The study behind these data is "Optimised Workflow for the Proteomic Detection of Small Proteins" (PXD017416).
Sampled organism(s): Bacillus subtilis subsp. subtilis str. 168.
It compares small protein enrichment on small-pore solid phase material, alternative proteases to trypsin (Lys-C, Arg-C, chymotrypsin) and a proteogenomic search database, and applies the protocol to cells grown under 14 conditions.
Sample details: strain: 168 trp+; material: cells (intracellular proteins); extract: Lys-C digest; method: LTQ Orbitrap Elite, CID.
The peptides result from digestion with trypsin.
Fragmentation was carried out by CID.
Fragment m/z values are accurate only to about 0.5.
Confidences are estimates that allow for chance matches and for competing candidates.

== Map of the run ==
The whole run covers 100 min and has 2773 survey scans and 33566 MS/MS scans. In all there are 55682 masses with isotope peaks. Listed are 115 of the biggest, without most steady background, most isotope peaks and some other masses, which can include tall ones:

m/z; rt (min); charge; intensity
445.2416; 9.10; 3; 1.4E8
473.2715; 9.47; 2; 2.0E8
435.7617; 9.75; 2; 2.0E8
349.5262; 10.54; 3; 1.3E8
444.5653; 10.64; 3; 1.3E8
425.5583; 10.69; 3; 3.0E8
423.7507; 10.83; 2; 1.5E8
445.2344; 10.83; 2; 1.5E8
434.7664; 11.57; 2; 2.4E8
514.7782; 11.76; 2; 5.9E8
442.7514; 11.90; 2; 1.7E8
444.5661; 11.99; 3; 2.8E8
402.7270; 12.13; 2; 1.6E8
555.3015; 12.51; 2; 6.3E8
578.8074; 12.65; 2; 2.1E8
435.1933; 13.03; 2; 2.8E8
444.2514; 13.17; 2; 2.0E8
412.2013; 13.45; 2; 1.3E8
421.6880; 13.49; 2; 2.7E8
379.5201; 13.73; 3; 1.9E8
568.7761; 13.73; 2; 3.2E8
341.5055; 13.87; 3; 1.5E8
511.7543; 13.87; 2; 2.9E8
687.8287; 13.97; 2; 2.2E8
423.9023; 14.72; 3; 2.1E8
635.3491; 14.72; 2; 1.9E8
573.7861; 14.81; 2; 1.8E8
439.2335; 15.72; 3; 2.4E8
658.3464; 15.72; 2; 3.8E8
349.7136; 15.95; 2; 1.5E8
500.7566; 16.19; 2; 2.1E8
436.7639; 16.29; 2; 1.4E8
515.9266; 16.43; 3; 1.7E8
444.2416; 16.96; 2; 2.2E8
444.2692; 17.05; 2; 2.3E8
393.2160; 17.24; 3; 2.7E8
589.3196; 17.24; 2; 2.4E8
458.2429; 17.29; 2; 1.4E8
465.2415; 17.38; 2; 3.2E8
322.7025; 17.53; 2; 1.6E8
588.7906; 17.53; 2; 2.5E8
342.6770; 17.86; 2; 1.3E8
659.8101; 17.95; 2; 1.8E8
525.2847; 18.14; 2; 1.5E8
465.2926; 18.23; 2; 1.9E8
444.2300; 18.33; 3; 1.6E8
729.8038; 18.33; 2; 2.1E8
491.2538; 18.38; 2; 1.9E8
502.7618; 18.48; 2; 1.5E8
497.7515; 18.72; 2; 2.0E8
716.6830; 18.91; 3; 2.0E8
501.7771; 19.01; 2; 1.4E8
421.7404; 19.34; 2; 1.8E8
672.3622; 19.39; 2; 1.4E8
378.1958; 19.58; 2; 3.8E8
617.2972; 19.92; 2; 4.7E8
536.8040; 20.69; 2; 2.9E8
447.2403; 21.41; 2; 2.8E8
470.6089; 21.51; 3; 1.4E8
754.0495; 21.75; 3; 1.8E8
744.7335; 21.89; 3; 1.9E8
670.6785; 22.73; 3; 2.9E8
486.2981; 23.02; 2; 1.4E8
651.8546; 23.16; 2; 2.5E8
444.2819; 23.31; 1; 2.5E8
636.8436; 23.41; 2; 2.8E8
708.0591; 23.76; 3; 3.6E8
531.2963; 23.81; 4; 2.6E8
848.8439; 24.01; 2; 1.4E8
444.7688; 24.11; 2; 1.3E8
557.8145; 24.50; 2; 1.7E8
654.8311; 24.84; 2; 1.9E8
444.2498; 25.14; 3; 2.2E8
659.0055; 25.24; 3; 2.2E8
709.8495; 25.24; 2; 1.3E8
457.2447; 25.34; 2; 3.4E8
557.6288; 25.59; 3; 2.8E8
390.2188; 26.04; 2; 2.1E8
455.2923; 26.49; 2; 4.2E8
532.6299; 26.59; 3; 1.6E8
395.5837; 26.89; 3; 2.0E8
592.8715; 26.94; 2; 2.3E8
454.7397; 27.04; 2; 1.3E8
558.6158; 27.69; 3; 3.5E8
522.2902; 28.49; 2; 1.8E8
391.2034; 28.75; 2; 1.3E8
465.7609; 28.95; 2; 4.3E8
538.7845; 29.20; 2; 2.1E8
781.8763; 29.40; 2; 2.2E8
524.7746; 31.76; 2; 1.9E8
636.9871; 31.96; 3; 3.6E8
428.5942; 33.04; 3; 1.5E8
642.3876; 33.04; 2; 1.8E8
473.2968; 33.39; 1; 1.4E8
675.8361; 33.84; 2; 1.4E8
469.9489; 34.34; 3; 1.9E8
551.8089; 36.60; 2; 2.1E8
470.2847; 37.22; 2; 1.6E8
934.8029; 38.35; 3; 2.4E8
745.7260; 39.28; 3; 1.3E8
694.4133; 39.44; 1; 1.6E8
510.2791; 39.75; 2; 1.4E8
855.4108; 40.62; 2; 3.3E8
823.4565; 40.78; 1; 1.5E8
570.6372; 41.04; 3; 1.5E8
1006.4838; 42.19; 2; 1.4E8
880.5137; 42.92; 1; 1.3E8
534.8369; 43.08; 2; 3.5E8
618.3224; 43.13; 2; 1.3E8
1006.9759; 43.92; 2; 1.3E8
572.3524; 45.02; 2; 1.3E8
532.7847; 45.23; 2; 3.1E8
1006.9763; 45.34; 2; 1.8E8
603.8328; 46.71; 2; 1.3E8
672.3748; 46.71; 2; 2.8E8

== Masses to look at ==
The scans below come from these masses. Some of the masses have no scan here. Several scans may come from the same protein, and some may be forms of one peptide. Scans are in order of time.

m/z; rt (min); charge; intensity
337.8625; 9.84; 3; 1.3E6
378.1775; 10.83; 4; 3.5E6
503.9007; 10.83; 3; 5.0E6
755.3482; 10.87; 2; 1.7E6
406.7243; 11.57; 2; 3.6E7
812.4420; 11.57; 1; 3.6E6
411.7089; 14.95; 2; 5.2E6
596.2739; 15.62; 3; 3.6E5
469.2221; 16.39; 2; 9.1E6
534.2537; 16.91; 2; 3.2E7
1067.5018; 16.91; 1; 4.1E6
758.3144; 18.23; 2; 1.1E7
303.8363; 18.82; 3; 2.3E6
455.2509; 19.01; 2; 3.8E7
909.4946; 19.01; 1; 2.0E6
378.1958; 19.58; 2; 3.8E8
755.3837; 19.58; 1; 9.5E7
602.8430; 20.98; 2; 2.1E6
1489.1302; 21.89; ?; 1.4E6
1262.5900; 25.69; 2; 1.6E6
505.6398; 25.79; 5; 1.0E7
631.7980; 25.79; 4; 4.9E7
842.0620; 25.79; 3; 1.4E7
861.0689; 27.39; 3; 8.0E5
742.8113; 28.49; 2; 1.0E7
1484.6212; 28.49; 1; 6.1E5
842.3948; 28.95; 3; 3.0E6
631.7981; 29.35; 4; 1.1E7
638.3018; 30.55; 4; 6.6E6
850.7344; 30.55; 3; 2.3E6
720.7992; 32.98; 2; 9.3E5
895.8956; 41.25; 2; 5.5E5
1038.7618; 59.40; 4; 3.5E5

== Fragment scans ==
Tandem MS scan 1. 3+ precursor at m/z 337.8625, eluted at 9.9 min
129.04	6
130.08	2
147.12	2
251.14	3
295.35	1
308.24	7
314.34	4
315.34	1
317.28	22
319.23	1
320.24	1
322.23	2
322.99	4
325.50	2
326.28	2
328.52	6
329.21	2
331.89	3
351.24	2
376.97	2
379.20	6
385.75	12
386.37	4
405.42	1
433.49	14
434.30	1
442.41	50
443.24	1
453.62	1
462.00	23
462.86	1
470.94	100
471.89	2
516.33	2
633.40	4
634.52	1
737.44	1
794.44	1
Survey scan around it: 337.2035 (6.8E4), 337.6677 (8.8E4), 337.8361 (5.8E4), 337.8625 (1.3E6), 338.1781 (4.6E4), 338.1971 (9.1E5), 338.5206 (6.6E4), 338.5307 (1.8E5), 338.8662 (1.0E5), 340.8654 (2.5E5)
Proposed peptide: AGIHPNFKK (confident)
Source protein: Large ribosomal subunit protein bL31 (rpmE, Q03223)
Marked peaks: 129.04 -> b2, 314.34 -> y8+++, 317.28 -> y5++, 331.89 -> parent-H2O+++, 379.20 -> b4, 385.75 -> y6++, 433.49 -> b8++, 442.41 -> y7++, 462.00 -> y8-H2O++, 470.94 -> y8++, 633.40 -> y5, 634.52 -> y5 13C

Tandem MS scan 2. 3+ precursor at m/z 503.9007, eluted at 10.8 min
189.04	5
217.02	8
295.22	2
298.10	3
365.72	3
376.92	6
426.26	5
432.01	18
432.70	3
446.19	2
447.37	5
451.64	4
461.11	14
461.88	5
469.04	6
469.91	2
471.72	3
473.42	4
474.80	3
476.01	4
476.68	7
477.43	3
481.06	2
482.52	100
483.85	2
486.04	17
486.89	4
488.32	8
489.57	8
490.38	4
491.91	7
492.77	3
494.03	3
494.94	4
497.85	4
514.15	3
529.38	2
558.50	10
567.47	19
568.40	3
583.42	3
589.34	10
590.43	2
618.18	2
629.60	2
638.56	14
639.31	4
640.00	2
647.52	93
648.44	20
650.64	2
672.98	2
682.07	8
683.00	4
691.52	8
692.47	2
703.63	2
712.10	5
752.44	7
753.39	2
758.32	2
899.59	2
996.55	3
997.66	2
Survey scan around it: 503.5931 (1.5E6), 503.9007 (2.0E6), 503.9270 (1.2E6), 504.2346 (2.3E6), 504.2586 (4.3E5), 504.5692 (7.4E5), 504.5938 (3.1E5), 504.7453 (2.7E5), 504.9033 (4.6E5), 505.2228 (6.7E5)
Proposed peptide: SEC(+57.02)HPFYTGRQK (confident)
Source protein: Large ribosomal subunit protein bL31 (rpmE, Q03223)
Marked peaks: 217.02 -> b2, 432.01 -> y10+++, 461.11 -> b7++, 488.32 -> y4, 514.15 -> b4, 558.50 -> y9-H2O++, 567.47 -> y9++, 589.34 -> y5, 590.43 -> y5 13C, 638.56 -> y10-H2O++, 647.52 -> y10++, 752.44 -> y6, 753.39 -> y6 13C, 758.32 -> b6, 996.55 -> y8, 997.66 -> y8 13C

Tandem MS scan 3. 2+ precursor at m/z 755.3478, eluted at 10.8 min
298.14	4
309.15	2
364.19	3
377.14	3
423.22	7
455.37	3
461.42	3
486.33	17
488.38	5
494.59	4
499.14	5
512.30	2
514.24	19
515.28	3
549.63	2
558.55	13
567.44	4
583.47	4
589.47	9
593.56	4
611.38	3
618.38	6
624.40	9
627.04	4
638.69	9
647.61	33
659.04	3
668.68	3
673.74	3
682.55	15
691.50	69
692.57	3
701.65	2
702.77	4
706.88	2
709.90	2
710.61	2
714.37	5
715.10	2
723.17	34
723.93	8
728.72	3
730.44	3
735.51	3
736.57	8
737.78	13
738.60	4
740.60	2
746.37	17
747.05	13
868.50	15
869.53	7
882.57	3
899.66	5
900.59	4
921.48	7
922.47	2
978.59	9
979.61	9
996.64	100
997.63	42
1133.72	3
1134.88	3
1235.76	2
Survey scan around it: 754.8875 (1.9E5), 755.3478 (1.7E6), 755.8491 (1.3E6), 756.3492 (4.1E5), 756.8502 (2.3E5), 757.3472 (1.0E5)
The same neutral mass as scan 2, at another charge and at about the same time. Shared peaks include scan 2's b4, y4, y5, y8, y9++ and y10++.
Proposed peptide: SEC(+57.02)HPFYTGRQK (confident)
Source protein: Large ribosomal subunit protein bL31 (rpmE, Q03223)
Marked peaks: 377.14 -> b3, 486.33 -> a4, 488.38 -> y4, 514.24 -> b4, 515.28 -> b4 13C, 558.55 -> y9-H2O++, 567.44 -> y9++, 583.47 -> a5, 589.47 -> y5, 611.38 -> b5, 638.69 -> y10-H2O++, 647.61 -> y10++, 682.55 -> b11++, 730.44 -> a6, 735.51 -> y6-NH3, 746.37 -> parent-H2O++, 882.57 -> y7-NH3, 899.66 -> y7, 900.59 -> y7 13C, 921.48 -> b7, 922.47 -> b7 13C, 978.59 -> y8-H2O, 979.61 -> y8-NH3, 996.64 -> y8, 997.63 -> y8 13C, 1133.72 -> y9, 1134.88 -> y9 13C, 1235.76 -> b10

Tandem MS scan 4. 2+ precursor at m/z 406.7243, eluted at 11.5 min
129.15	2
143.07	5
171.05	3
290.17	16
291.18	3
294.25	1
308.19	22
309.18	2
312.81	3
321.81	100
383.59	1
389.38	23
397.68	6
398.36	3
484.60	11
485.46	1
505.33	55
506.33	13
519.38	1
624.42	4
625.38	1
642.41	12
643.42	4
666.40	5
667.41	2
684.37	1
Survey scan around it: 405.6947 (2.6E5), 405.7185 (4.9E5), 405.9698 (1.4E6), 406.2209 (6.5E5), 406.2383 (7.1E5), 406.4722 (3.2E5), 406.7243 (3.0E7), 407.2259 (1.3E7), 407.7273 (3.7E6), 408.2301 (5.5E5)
Proposed peptide: GIHPNFK (confident)
Source protein: Large ribosomal subunit protein bL31 (rpmE, Q03223)
Marked peaks: 129.15 -> y1-H2O, 143.07 -> a2, 171.05 -> b2, 290.17 -> b3-H2O, 294.25 -> y2, 308.19 -> b3, 321.81 -> y5++, 397.68 -> parent-H2O++, 505.33 -> y4, 506.33 -> y4 13C, 519.38 -> b5, 624.42 -> y5-H2O, 642.41 -> y5, 643.42 -> y5 13C, 666.40 -> b6, 667.41 -> b6 13C

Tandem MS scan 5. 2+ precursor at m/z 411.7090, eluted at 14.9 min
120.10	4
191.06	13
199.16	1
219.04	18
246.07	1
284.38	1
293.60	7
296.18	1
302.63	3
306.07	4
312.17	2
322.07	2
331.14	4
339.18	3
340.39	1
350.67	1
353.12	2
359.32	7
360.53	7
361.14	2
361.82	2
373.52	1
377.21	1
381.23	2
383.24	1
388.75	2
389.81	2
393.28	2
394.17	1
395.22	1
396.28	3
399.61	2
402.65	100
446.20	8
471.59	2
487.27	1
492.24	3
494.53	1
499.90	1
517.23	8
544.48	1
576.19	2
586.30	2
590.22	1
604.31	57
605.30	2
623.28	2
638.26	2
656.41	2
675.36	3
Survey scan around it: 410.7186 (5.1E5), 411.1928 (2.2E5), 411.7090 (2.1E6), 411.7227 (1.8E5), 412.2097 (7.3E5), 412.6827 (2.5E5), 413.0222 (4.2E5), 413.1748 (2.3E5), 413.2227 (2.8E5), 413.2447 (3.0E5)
Proposed peptide: FASADGRV (confident)
Source protein: Large ribosomal subunit protein bL31 (rpmE, Q03223)
Marked peaks: 191.06 -> a2, 219.04 -> b2, 302.63 -> y6++, 306.07 -> b3, 331.14 -> y3, 402.65 -> parent-H2O++, 446.20 -> y4, 492.24 -> b5, 517.23 -> y5, 586.30 -> y6-H2O, 604.31 -> y6, 605.30 -> y6 13C, 675.36 -> y7

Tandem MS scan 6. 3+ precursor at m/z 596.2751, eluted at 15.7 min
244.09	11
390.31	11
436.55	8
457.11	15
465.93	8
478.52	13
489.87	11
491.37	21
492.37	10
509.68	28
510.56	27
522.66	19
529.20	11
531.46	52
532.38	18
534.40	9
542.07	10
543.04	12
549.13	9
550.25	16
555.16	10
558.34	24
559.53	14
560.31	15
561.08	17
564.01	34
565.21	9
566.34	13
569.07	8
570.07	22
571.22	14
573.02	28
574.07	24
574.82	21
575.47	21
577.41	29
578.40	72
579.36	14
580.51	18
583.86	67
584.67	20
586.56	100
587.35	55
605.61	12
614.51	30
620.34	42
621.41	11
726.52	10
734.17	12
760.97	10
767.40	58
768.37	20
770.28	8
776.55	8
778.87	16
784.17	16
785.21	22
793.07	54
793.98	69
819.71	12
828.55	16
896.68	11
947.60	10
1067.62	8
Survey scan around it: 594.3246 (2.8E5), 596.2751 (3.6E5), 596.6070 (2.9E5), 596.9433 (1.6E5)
Proposed peptide: TVKC(+57.02)AC(+57.02)GNEFETGSVK (confident)
Source protein: Large ribosomal subunit protein bL31 (rpmE, Q03223)
Marked peaks: 390.31 -> y4, 491.37 -> y5, 534.40 -> y10++, 560.31 -> b5, 614.51 -> y11++, 620.34 -> y6, 621.41 -> y6 13C, 767.40 -> y7, 768.37 -> y7 13C, 793.98 -> y14++, 1067.62 -> y10

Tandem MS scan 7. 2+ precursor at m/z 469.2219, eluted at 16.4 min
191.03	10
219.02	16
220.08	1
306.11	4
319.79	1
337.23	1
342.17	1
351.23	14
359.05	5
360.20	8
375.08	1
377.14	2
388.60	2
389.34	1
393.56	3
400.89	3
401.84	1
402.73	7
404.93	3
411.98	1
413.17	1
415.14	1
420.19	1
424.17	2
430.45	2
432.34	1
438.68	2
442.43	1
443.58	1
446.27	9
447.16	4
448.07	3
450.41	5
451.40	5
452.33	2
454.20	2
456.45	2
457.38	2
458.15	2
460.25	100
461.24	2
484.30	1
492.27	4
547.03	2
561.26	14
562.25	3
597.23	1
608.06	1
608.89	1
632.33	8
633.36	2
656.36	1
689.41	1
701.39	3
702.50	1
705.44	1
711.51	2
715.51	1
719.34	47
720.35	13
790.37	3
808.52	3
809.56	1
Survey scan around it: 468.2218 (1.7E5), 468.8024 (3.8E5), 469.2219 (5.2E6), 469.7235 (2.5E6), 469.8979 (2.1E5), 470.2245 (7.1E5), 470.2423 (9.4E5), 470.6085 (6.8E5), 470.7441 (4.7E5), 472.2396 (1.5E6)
Compared with scan 5, this peptide measures about 115.03 Da heavier. The peaks in common include scan 5's b2, b3 and b5. Shifted by that mass: scan 5's y3 to 446.27 (y4 here), y4 to 561.26 (y5 here), y5 to 632.33 (y6 here), y6 to 719.34 (y7 here), y7 to 790.37 (y8 here).
Proposed peptide: FASADGRVD (confident)
Source protein: Large ribosomal subunit protein bL31 (rpmE, Q03223)
Marked peaks: 191.03 -> a2, 219.02 -> b2, 306.11 -> b3, 351.23 -> y7-H2O++, 360.20 -> y7++ or b4-NH3, 402.73 -> b8++, 446.27 -> y4, 460.25 -> parent-H2O++, 492.27 -> b5, 561.26 -> y5, 562.25 -> y5 13C, 632.33 -> y6, 633.36 -> y6 13C, 701.39 -> y7-H2O, 702.50 -> y7-H2O 13C, 719.34 -> y7, 720.35 -> y7 13C, 790.37 -> y8

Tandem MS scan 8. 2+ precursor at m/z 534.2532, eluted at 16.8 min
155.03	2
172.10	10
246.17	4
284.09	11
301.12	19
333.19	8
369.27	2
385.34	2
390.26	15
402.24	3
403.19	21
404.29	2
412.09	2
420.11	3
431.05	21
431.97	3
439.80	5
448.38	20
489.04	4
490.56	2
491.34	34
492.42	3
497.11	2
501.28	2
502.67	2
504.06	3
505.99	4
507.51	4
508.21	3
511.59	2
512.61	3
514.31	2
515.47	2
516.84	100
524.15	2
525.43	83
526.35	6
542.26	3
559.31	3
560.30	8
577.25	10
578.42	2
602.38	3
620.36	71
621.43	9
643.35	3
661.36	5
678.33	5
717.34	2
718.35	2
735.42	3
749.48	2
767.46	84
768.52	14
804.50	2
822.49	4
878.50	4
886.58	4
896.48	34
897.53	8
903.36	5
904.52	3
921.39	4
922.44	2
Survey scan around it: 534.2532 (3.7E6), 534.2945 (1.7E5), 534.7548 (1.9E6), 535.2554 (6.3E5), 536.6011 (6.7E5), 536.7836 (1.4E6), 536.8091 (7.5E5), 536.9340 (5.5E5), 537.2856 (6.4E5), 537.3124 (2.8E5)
Against scan 6, this peptide measures about 719.31 Da lighter. The peaks in common include that scan's y4, y5, y6 and y7.
Proposed peptide: GNEFETGSVK (confident)
Source protein: Large ribosomal subunit protein bL31 (rpmE, Q03223)
Marked peaks: 155.03 -> b2-NH3, 172.10 -> b2, 246.17 -> y2, 284.09 -> b3-NH3, 301.12 -> b3, 333.19 -> y3, 390.26 -> y4, 431.05 -> b4-NH3, 431.97 -> b4-NH3 13C, 448.38 -> b4, 491.34 -> y5, 492.42 -> y5 13C, 525.43 -> parent-H2O++, 559.31 -> b5-H2O, 560.30 -> b5-NH3, 577.25 -> b5, 578.42 -> b5 13C, 602.38 -> y6-H2O, 620.36 -> y6, 621.43 -> y6 13C, 661.36 -> b6-NH3, 678.33 -> b6, 717.34 -> b7-H2O, 718.35 -> b7-NH3, 735.42 -> b7, 749.48 -> y7-H2O, 767.46 -> y7, 768.52 -> y7 13C, 822.49 -> b8, 878.50 -> y8-H2O, 896.48 -> y8, 897.53 -> y8 13C, 903.36 -> b9-H2O, 921.39 -> b9, 922.44 -> b9 13C

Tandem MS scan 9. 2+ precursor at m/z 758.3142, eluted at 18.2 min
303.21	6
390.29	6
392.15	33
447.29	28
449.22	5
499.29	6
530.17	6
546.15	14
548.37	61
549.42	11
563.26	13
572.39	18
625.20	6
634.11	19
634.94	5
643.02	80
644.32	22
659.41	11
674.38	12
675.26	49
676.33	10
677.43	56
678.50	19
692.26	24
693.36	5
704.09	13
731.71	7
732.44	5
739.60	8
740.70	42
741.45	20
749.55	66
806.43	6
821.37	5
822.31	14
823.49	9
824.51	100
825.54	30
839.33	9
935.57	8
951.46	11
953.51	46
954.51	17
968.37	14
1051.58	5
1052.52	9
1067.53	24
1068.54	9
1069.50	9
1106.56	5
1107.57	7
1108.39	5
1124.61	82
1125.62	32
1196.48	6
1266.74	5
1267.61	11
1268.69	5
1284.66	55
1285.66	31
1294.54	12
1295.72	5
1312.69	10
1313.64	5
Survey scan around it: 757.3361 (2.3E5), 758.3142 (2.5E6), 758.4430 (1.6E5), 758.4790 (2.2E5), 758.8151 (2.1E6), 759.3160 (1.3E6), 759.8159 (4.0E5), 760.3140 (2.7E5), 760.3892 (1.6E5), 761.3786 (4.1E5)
Proposed peptide: not identified

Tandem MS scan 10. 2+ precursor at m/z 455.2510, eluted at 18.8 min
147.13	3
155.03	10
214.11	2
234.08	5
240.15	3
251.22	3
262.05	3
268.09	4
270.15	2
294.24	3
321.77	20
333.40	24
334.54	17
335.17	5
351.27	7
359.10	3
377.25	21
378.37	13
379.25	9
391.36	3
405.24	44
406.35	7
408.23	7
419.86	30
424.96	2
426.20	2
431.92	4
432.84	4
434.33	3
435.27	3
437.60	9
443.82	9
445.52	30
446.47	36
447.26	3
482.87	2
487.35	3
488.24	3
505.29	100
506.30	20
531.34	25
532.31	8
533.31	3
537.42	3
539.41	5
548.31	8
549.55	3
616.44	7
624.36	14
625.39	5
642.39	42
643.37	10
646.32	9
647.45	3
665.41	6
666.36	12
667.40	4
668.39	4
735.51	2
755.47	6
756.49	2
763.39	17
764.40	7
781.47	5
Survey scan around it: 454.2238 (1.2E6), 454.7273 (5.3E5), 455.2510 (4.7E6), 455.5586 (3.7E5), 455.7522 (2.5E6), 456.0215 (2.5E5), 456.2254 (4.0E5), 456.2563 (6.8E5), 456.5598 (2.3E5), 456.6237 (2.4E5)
Against scan 4, the neutral mass is about 97.05 Da heavier. The peaks in common include scan 4's y2, y4, y5 and y5++. Shifted by that mass: scan 4's b2 to 268.09 (b3 here), b3 to 405.24 (b4 here), b5 to 616.44 (b6 here), b6 to 763.39 (b7 here).
Proposed peptide: (+26.02)-AGIHPNFK (probable)
Source protein: Large ribosomal subunit protein bL31 (rpmE, Q03223)
Marked peaks: 147.13 -> y1, 155.03 -> b2, 240.15 -> a3, 268.09 -> b3, 294.24 -> y2, 321.77 -> y5++, 377.25 -> a4, 405.24 -> b4, 406.35 -> b4 13C, 408.23 -> y3, 446.47 -> parent-H2O++, 488.24 -> y4-NH3, 505.29 -> y4, 506.30 -> y4 13C, 616.44 -> b6, 624.36 -> y5-H2O, 642.39 -> y5, 643.37 -> y5 13C, 755.47 -> y6, 756.49 -> y6 13C, 763.39 -> b7, 764.40 -> b7 13C

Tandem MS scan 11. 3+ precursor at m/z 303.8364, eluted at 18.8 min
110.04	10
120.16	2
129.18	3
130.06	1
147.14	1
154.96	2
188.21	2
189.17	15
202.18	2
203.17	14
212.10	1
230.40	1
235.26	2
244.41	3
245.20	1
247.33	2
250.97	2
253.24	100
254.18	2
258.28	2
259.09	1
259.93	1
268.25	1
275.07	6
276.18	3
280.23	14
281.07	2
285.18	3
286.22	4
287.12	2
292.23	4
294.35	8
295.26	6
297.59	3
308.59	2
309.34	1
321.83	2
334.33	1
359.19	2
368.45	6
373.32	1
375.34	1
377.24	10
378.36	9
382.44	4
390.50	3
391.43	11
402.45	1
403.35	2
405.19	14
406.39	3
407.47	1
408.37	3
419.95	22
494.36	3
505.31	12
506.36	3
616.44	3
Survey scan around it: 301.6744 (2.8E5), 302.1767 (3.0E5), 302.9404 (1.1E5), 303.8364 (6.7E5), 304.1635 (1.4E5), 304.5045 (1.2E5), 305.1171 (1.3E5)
Same neutral mass as scan 10, at another charge and at about the same time. The peaks in common include scan 10's b2, b4, b6, y2, y3, y4 and y5++.
Proposed peptide: (+26.02)-AGIHPNFK (probable)
Source protein: Large ribosomal subunit protein bL31 (rpmE, Q03223)
Marked peaks: 110.04 -> imm H, 120.16 -> imm F, 129.18 -> y1-H2O, 154.96 -> b2, 203.17 -> b4++, 253.24 -> y4++, 294.35 -> y2, 321.83 -> y5++, 382.44 -> b7++, 405.19 -> b4, 406.39 -> b4 13C, 408.37 -> y3, 505.31 -> y4, 506.36 -> y4 13C, 616.44 -> b6

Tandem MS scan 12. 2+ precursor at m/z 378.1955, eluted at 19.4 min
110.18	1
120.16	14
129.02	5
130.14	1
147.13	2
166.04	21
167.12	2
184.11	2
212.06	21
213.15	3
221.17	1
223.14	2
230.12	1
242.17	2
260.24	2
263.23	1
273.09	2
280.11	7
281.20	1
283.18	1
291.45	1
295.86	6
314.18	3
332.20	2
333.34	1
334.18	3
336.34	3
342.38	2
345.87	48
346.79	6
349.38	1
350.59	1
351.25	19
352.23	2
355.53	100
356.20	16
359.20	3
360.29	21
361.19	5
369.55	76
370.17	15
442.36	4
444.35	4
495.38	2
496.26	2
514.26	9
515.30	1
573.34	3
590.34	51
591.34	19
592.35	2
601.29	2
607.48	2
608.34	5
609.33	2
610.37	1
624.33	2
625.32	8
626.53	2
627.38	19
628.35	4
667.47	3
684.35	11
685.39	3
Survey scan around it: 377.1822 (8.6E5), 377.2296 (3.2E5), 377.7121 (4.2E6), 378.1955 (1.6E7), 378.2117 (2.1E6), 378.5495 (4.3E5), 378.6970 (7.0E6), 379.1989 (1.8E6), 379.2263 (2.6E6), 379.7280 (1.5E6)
Proposed peptide: AGIHPNF (probable)
Source protein: Large ribosomal subunit protein bL31 (rpmE, Q03223)
Marked peaks: 120.16 -> imm F, 129.02 -> b2, 166.04 -> y1, 242.17 -> b3, 280.11 -> y2, 314.18 -> y5++, 351.25 -> a4, 359.20 -> y3-H2O, 369.55 -> parent-H2O++, 370.17 -> parent-NH3++, 496.26 -> y4-H2O, 514.26 -> y4, 515.30 -> y4 13C, 573.34 -> b6-NH3, 590.34 -> b6, 591.34 -> b6 13C, 627.38 -> y5, 628.35 -> y5 13C, 684.35 -> y6, 685.39 -> y6 13C

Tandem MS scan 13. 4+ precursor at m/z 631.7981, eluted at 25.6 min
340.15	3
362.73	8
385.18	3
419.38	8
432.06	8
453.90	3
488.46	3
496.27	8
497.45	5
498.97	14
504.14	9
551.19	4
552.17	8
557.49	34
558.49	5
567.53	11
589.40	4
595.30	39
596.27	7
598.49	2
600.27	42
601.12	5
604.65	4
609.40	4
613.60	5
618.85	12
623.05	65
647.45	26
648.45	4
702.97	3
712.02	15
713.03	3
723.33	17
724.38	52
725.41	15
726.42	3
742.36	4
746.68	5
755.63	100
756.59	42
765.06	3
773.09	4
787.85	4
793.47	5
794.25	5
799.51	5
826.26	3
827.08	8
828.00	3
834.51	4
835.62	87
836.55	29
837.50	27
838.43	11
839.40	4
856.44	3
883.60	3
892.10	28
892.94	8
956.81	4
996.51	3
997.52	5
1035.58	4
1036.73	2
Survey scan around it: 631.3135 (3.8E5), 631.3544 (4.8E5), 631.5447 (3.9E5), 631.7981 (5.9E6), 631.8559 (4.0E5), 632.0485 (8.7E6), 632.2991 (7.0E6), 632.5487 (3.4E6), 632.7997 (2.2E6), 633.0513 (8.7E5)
Compared with scan 3, this peptide measures about 1014.48 Da heavier. Recurring here: that scan's y5, y8, y9++ and y10++.
Proposed peptide: EEVRVEIC(+57.02)SEC(+57.02)HPFYTGRQK (confident)
Source protein: Large ribosomal subunit protein bL31 (rpmE, Q03223)
Marked peaks: 340.15 -> b3-H2O, 496.27 -> b4-H2O, 498.97 -> y8++, 504.14 -> y12+++, 557.49 -> y13+++, 567.53 -> y9++, 589.40 -> y5, 595.30 -> y14+++ or b5-H2O, 647.45 -> y10++, 712.02 -> y11++, 723.33 -> y17+++, 724.38 -> b6-H2O, 725.41 -> b6-H2O 13C, 742.36 -> b6, 755.63 -> y12++, 835.62 -> y13++, 892.10 -> y14++, 996.51 -> y8

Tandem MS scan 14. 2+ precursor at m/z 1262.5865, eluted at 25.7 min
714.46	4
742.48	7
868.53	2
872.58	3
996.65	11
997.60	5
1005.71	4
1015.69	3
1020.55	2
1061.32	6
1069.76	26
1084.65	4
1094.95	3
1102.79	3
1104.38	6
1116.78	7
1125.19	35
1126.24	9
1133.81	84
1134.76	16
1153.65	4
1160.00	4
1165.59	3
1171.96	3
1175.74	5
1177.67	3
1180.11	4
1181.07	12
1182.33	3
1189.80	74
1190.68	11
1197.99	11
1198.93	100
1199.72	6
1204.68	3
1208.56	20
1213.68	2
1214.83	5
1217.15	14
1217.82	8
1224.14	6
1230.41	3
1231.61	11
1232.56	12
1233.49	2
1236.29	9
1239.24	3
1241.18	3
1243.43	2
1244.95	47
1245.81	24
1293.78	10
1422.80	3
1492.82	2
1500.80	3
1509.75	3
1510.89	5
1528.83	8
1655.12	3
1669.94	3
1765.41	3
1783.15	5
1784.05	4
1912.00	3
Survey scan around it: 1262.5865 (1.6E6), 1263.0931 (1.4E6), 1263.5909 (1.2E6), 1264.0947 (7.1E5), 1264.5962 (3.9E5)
Compared with scan 3, the neutral mass is about 1014.48 Da heavier. The peaks in common include that scan's y8. Shifted by that mass, divided by the ion's charge: scan 3's b4 to 1528.83 (b12 here), b11++ to 1189.80 (b19++ here).
Proposed peptide: EEVRVEIC(+57.02)SEC(+57.02)HPFYTGRQK (confident)
Source protein: Large ribosomal subunit protein bL31 (rpmE, Q03223)
Marked peaks: 714.46 -> a6, 742.48 -> b6, 996.65 -> y8, 1015.69 -> b8, 1084.65 -> b9-H2O, 1102.79 -> b9, 1133.81 -> y9 or y18++, 1189.80 -> b19++, 1213.68 -> b10-H2O, 1231.61 -> b10, 1293.78 -> y10, 1422.80 -> y11, 1492.82 -> y12-NH3, 1500.80 -> a12, 1509.75 -> y12, 1510.89 -> b12-H2O, 1528.83 -> b12, 1669.94 -> y13, 1912.00 -> y15

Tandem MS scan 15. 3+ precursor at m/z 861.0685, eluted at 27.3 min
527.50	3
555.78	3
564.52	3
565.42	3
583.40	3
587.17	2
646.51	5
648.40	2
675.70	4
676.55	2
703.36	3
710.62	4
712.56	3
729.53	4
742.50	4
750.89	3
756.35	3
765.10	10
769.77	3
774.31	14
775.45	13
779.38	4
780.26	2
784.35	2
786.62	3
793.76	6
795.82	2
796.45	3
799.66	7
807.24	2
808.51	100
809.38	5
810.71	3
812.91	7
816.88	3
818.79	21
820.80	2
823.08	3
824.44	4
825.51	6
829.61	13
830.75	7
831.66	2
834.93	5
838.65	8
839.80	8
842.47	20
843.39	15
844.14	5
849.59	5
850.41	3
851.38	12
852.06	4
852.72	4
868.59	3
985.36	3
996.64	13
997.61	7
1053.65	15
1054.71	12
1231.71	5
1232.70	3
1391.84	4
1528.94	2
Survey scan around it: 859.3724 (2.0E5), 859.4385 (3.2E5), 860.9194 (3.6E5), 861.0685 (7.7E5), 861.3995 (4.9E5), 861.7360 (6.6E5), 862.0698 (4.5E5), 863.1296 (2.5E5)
Proposed peptide: unidentified

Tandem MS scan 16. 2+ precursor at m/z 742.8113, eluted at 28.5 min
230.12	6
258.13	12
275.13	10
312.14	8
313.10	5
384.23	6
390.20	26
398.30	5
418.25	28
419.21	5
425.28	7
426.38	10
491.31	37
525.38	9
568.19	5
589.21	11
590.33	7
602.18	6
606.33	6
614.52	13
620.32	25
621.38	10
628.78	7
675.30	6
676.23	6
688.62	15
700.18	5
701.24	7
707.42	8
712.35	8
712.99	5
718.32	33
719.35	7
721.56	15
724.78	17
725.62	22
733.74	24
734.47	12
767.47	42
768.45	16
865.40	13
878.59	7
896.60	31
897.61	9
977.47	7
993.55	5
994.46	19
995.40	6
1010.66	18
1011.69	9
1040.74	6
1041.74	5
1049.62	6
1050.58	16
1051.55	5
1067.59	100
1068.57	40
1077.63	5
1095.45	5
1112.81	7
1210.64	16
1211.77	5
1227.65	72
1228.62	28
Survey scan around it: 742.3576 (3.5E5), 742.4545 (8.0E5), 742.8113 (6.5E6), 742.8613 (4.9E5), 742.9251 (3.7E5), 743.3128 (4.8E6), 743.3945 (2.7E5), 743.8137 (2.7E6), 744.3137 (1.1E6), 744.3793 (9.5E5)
Against scan 6, the neutral mass is about 302.20 Da lighter. Shared peaks include scan 6's y5, y6, y7, y10 and y11++. Moved by the same mass: that scan's b5 to 258.13 (b2 here).
Proposed peptide: (+26.02)-C(+57.02)AC(+57.02)GNEFETGSVK (probable)
Source protein: Large ribosomal subunit protein bL31 (rpmE, Q03223)
Marked peaks: 230.12 -> a2, 258.13 -> b2, 384.23 -> y7++, 390.20 -> a3, 418.25 -> b3, 419.21 -> b3 13C, 491.31 -> y5, 525.38 -> y10-H2O++, 589.21 -> b5, 614.52 -> y11++, 620.32 -> y6, 621.38 -> y6 13C, 701.24 -> b6-NH3, 718.32 -> b6, 719.35 -> b6 13C, 733.74 -> parent-H2O++, 767.47 -> y7, 768.45 -> y7 13C, 865.40 -> b7, 878.59 -> y8-H2O, 896.60 -> y8, 897.61 -> y8 13C, 977.47 -> b8-NH3, 993.55 -> y9-NH3, 994.46 -> b8, 995.40 -> b8 13C, 1010.66 -> y9, 1011.69 -> y9 13C, 1049.62 -> y10-H2O, 1050.58 -> y10-NH3, 1051.55 -> y10-NH3 13C, 1067.59 -> y10, 1068.57 -> y10 13C, 1095.45 -> b9, 1210.64 -> y11-NH3, 1211.77 -> y11-NH3 13C, 1227.65 -> y11, 1228.62 -> y11 13C

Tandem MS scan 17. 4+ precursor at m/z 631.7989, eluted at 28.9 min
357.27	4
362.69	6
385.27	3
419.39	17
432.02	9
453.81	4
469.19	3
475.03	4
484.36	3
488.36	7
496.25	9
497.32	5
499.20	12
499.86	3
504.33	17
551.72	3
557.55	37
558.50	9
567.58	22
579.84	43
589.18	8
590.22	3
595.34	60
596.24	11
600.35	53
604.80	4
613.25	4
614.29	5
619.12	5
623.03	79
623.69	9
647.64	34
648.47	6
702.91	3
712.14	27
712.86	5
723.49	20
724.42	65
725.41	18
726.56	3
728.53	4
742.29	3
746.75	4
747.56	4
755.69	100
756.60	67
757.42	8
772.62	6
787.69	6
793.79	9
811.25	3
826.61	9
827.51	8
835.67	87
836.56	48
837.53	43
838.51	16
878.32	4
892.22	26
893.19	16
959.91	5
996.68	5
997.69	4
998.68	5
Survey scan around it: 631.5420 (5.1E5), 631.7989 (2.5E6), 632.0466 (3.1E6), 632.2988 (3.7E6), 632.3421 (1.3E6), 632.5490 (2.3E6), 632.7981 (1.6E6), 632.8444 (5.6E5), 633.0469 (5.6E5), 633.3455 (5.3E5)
Same precursor as scan 13, but 3 min later. Shared peaks include scan 13's b6, y9++, y10++, y11++, y12++, y13++, y13+++ and y14++.
Proposed peptide: EEVRVEIC(+57.02)SEC(+57.02)HPFYTGRQK (confident)
Source protein: Large ribosomal subunit protein bL31 (rpmE, Q03223)
Marked peaks: 432.02 -> y10+++, 488.36 -> y4, 496.25 -> b4-H2O, 504.33 -> y12+++ or b12-H2O+++, 557.55 -> y13+++, 567.58 -> y9++, 595.34 -> b5-H2O or y14+++, 613.25 -> b5, 647.64 -> y10++, 712.14 -> y11++, 724.42 -> b6-H2O, 725.41 -> b6-H2O 13C, 742.29 -> b6, 755.69 -> y12++, 835.67 -> y13++, 892.22 -> y14++

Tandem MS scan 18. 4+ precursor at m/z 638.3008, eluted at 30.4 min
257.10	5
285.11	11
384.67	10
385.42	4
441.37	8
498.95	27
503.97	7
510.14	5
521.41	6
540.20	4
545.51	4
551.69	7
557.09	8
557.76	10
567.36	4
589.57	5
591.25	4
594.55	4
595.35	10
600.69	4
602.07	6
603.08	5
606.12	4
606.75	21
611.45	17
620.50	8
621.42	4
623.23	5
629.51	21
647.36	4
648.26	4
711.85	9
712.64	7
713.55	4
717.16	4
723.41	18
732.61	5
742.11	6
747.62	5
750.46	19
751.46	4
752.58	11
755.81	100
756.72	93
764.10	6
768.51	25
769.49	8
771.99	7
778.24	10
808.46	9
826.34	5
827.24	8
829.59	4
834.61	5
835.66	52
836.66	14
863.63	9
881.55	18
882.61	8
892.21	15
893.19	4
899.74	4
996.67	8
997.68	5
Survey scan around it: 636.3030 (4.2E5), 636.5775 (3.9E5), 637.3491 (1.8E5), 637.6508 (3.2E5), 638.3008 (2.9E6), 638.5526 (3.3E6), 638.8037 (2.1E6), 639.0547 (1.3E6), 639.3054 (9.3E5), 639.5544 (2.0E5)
Compared with scan 17, this peptide measures about 26.01 Da heavier. Shared peaks include that scan's y11++, y12++, y13++ and y14++. Shifted by that mass: scan 17's b6 to 768.51.
Proposed peptide: (+26.02)-EEVRVEIC(+57.02)SEC(+57.02)HPFYTGRQK (likely)
Source protein: Large ribosomal subunit protein bL31 (rpmE, Q03223), if the peptide is right
Marked peaks: 285.11 -> b2, 441.37 -> b7++, 498.95 -> y8++, 589.57 -> y5, 595.35 -> y14+++, 611.45 -> a5, 620.50 -> b10-H2O++, 629.51 -> b10++, 711.85 -> y11++, 723.41 -> y17+++, 750.46 -> b6-H2O or y18-H2O+++, 752.58 -> y6, 755.81 -> y12++, 768.51 -> b6, 769.49 -> b6 13C, 778.24 -> b12++, 835.66 -> y13++, 863.63 -> b7-H2O, 881.55 -> b7, 892.21 -> y14++, 996.67 -> y8, 997.68 -> y8 13C

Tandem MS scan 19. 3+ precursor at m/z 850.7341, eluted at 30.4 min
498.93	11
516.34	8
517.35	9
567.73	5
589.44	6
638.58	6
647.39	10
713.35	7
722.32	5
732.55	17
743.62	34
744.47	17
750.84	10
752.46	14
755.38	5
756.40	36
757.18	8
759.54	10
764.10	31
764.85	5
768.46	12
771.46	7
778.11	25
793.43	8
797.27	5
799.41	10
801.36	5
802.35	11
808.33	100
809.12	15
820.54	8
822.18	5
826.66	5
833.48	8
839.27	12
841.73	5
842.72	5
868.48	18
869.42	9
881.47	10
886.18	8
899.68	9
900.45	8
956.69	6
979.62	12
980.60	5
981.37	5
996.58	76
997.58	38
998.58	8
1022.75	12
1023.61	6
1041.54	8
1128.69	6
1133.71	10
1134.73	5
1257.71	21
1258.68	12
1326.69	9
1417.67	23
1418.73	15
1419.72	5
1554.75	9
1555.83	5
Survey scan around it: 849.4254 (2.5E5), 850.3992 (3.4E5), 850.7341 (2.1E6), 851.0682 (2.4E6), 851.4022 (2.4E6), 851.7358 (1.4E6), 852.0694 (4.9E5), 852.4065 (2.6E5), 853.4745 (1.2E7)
Against scan 17, this peptide measures about 26.01 Da heavier. The peaks in common include that scan's y10++ and y12++. Moved by the same mass: scan 17's b6 to 768.46.
Proposed peptide: (+26.02)-EEVRVEIC(+57.02)SEC(+57.02)HPFYTGRQK (likely)
Source protein: Large ribosomal subunit protein bL31 (rpmE, Q03223), if the peptide is right
Marked peaks: 498.93 -> y8++, 589.44 -> y5, 647.39 -> y10++, 752.46 -> y6, 755.38 -> y12++, 756.40 -> y18+++, 759.54 -> b18+++, 768.46 -> b6, 778.11 -> b12++, 799.41 -> y19+++, 802.35 -> b19+++, 881.47 -> b7 or y7-H2O, 899.68 -> y7 or b14++, 956.69 -> y15++, 979.62 -> y8-NH3, 980.60 -> y8-NH3 13C, 996.58 -> y8, 997.58 -> y8 13C, 1041.54 -> b8, 1128.69 -> b9, 1133.71 -> y9 or y18++, 1257.71 -> b10, 1258.68 -> b10 13C, 1417.67 -> b11, 1418.73 -> b11 13C, 1554.75 -> b12, 1555.83 -> b12 13C

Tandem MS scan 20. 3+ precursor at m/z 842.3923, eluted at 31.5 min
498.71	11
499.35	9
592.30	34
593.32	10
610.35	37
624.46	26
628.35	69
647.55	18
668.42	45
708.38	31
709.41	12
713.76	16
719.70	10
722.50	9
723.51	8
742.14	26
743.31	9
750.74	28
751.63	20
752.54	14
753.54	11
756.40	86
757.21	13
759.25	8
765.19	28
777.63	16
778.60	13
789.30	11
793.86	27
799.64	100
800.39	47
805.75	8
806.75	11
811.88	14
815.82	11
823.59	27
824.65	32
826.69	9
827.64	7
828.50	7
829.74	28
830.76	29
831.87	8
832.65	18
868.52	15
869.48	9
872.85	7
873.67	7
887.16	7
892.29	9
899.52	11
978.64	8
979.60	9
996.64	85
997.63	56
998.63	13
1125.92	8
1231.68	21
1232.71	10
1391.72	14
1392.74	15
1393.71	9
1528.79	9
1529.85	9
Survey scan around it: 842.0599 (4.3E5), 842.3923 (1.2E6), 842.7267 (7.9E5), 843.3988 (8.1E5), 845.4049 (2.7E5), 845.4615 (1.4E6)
Proposed peptide: no confident match

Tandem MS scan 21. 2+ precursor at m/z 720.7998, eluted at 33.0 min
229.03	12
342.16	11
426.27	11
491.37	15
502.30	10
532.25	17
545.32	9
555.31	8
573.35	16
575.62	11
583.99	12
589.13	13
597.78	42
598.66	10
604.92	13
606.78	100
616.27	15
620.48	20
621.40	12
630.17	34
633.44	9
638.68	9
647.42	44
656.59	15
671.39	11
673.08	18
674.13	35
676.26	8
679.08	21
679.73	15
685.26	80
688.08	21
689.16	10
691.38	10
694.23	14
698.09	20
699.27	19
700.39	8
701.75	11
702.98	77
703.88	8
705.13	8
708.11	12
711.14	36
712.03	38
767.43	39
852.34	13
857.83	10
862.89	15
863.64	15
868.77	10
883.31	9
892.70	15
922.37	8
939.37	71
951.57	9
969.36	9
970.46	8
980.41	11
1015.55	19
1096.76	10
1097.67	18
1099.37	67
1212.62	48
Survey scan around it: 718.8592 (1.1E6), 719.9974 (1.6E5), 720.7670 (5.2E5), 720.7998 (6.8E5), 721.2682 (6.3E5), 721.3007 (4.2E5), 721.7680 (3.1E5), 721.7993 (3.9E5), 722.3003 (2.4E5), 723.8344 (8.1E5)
Proposed peptide: VEIC(+57.02)SEC(+57.02)HPFY (confident)
Source protein: Large ribosomal subunit protein bL31 (rpmE, Q03223)
Marked peaks: 229.03 -> b2, 342.16 -> b3, 426.27 -> y3, 502.30 -> b4, 545.32 -> y4-H2O, 589.13 -> b5, 606.78 -> y9++, 671.39 -> y10++, 712.03 -> parent-H2O++, 852.34 -> y6, 939.37 -> y7, 1015.55 -> b8, 1099.37 -> y8, 1212.62 -> y9

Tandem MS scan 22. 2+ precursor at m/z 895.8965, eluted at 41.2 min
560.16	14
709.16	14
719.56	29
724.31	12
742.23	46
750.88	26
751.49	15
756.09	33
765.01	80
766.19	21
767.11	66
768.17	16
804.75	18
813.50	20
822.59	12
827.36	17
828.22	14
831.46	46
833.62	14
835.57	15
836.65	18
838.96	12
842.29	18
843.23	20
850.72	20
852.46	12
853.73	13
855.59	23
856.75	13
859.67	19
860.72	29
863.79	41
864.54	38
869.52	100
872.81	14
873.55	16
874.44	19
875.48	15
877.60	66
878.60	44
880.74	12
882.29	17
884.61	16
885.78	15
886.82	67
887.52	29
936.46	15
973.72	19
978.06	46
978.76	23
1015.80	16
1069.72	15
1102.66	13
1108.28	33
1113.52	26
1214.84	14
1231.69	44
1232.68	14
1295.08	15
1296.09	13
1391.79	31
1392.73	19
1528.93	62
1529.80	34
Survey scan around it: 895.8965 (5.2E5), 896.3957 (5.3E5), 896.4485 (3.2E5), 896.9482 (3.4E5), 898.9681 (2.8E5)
Relative to scan 14, the neutral mass is about 733.38 Da lighter. Shared peaks include scan 14's b6, b9, b10 and b12. Moved by the same mass: scan 14's y10 to 560.16 (y4 here), y13 to 936.46 (y7 here).
Proposed peptide: EEVRVEIC(+57.02)SEC(+57.02)HPF (confident)
Source protein: Large ribosomal subunit protein bL31 (rpmE, Q03223)
Marked peaks: 560.16 -> y4, 742.23 -> b6, 765.01 -> b12++, 767.11 -> y12++, 831.46 -> y13++, 855.59 -> b7, 856.75 -> b7 13C, 886.82 -> parent-H2O++, 936.46 -> y7, 1102.66 -> b9, 1231.69 -> b10, 1232.68 -> b10 13C, 1391.79 -> b11, 1392.73 -> b11 13C, 1528.93 -> b12, 1529.80 -> b12 13C

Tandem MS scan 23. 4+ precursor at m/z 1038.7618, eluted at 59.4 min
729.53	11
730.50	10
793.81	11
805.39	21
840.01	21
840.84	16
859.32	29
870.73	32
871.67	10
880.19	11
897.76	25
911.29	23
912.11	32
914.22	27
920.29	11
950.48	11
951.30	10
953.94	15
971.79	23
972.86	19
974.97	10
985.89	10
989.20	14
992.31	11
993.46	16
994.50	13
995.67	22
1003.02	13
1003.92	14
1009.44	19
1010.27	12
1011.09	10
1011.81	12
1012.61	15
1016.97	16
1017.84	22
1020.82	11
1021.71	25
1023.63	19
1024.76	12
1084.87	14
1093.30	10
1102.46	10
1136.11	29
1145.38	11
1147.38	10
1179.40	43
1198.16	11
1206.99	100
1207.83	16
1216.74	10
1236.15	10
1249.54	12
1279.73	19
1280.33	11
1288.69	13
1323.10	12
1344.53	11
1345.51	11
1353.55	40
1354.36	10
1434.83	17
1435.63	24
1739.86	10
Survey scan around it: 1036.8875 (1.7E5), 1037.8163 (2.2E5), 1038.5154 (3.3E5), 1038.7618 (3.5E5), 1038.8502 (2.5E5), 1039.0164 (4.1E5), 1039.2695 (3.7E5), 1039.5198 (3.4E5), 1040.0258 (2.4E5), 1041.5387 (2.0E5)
Proposed peptide: STLFNAITQAGAESANYPFC(+57.02)TIDPN(+0.98)VGIVEVPDDRLQK (unlikely); STLFNAITQAGAESANYPFC(+57.02)TIDPNVGIVEVPDDRLQK with an M+1 precursor (unlikely); STLFNAITQAGAESANYPFC(+57.02)TIDPNVGIVEVPDDRLQ(+0.98)K (unlikely)
Source protein: Ribosome-binding ATPase YchF (ychF, P37518), if the peptide is right
Marked peaks (first sequence): 870.73 -> b17++, 1102.46 -> y30+++, 1136.11 -> y31+++, 1179.40 -> b22++, 1206.99 -> y21++, 1288.69 -> y22++, 1739.86 -> b17

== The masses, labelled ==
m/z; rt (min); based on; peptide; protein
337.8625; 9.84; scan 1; AGIHPNFKK; rpmE
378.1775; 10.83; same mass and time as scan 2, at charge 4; SEC(+57.02)HPFYTGRQK; rpmE
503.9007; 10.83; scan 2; SEC(+57.02)HPFYTGRQK; rpmE
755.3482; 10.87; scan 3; SEC(+57.02)HPFYTGRQK; rpmE
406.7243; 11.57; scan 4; GIHPNFK; rpmE
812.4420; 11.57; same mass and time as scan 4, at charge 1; GIHPNFK; rpmE
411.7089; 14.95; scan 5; FASADGRV; rpmE
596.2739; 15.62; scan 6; TVKC(+57.02)AC(+57.02)GNEFETGSVK; rpmE
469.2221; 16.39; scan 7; FASADGRVD; rpmE
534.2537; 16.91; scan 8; GNEFETGSVK; rpmE
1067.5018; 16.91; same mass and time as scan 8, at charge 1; GNEFETGSVK; rpmE
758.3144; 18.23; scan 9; no label; -
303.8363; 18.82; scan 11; (+26.02)-AGIHPNFK; rpmE
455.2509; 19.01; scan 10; (+26.02)-AGIHPNFK; rpmE
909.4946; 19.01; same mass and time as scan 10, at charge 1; (+26.02)-AGIHPNFK; rpmE
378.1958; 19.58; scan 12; AGIHPNF; rpmE
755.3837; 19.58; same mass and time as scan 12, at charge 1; AGIHPNF; rpmE
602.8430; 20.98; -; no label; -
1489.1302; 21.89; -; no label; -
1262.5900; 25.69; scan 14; EEVRVEIC(+57.02)SEC(+57.02)HPFYTGRQK; rpmE
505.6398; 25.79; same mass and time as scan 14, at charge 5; EEVRVEIC(+57.02)SEC(+57.02)HPFYTGRQK; rpmE
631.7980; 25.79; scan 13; EEVRVEIC(+57.02)SEC(+57.02)HPFYTGRQK; rpmE
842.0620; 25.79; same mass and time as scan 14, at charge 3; EEVRVEIC(+57.02)SEC(+57.02)HPFYTGRQK; rpmE
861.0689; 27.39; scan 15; no label; -
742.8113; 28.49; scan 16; (+26.02)-C(+57.02)AC(+57.02)GNEFETGSVK; rpmE
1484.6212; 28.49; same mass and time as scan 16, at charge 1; (+26.02)-C(+57.02)AC(+57.02)GNEFETGSVK; rpmE
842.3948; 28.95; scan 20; no label; -
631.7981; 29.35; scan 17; EEVRVEIC(+57.02)SEC(+57.02)HPFYTGRQK; rpmE
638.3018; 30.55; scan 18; (+26.02)-EEVRVEIC(+57.02)SEC(+57.02)HPFYTGRQK (uncertain); rpmE, if the peptide is right
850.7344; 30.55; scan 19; (+26.02)-EEVRVEIC(+57.02)SEC(+57.02)HPFYTGRQK (uncertain); rpmE, if the peptide is right
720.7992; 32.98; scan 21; VEIC(+57.02)SEC(+57.02)HPFY; rpmE
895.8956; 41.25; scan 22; EEVRVEIC(+57.02)SEC(+57.02)HPF; rpmE
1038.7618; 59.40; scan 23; STLFNAITQAGAESANYPFC(+57.02)TIDPN(+0.98)VGIVEVPDDRLQK (only a guess); ychF, if the peptide is right

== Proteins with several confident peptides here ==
- Scans 1, 2, 3, 4, 5, 6, 7, 8, 10, 11, 12, 13, 14, 16, 17, 21 and 22: 13 peptides of Large ribosomal subunit protein bL31 (rpmE, Q03223). These scans cover residues 3-11 and 13-57 of its 66 residues. Scans 18 and 19 may belong here too.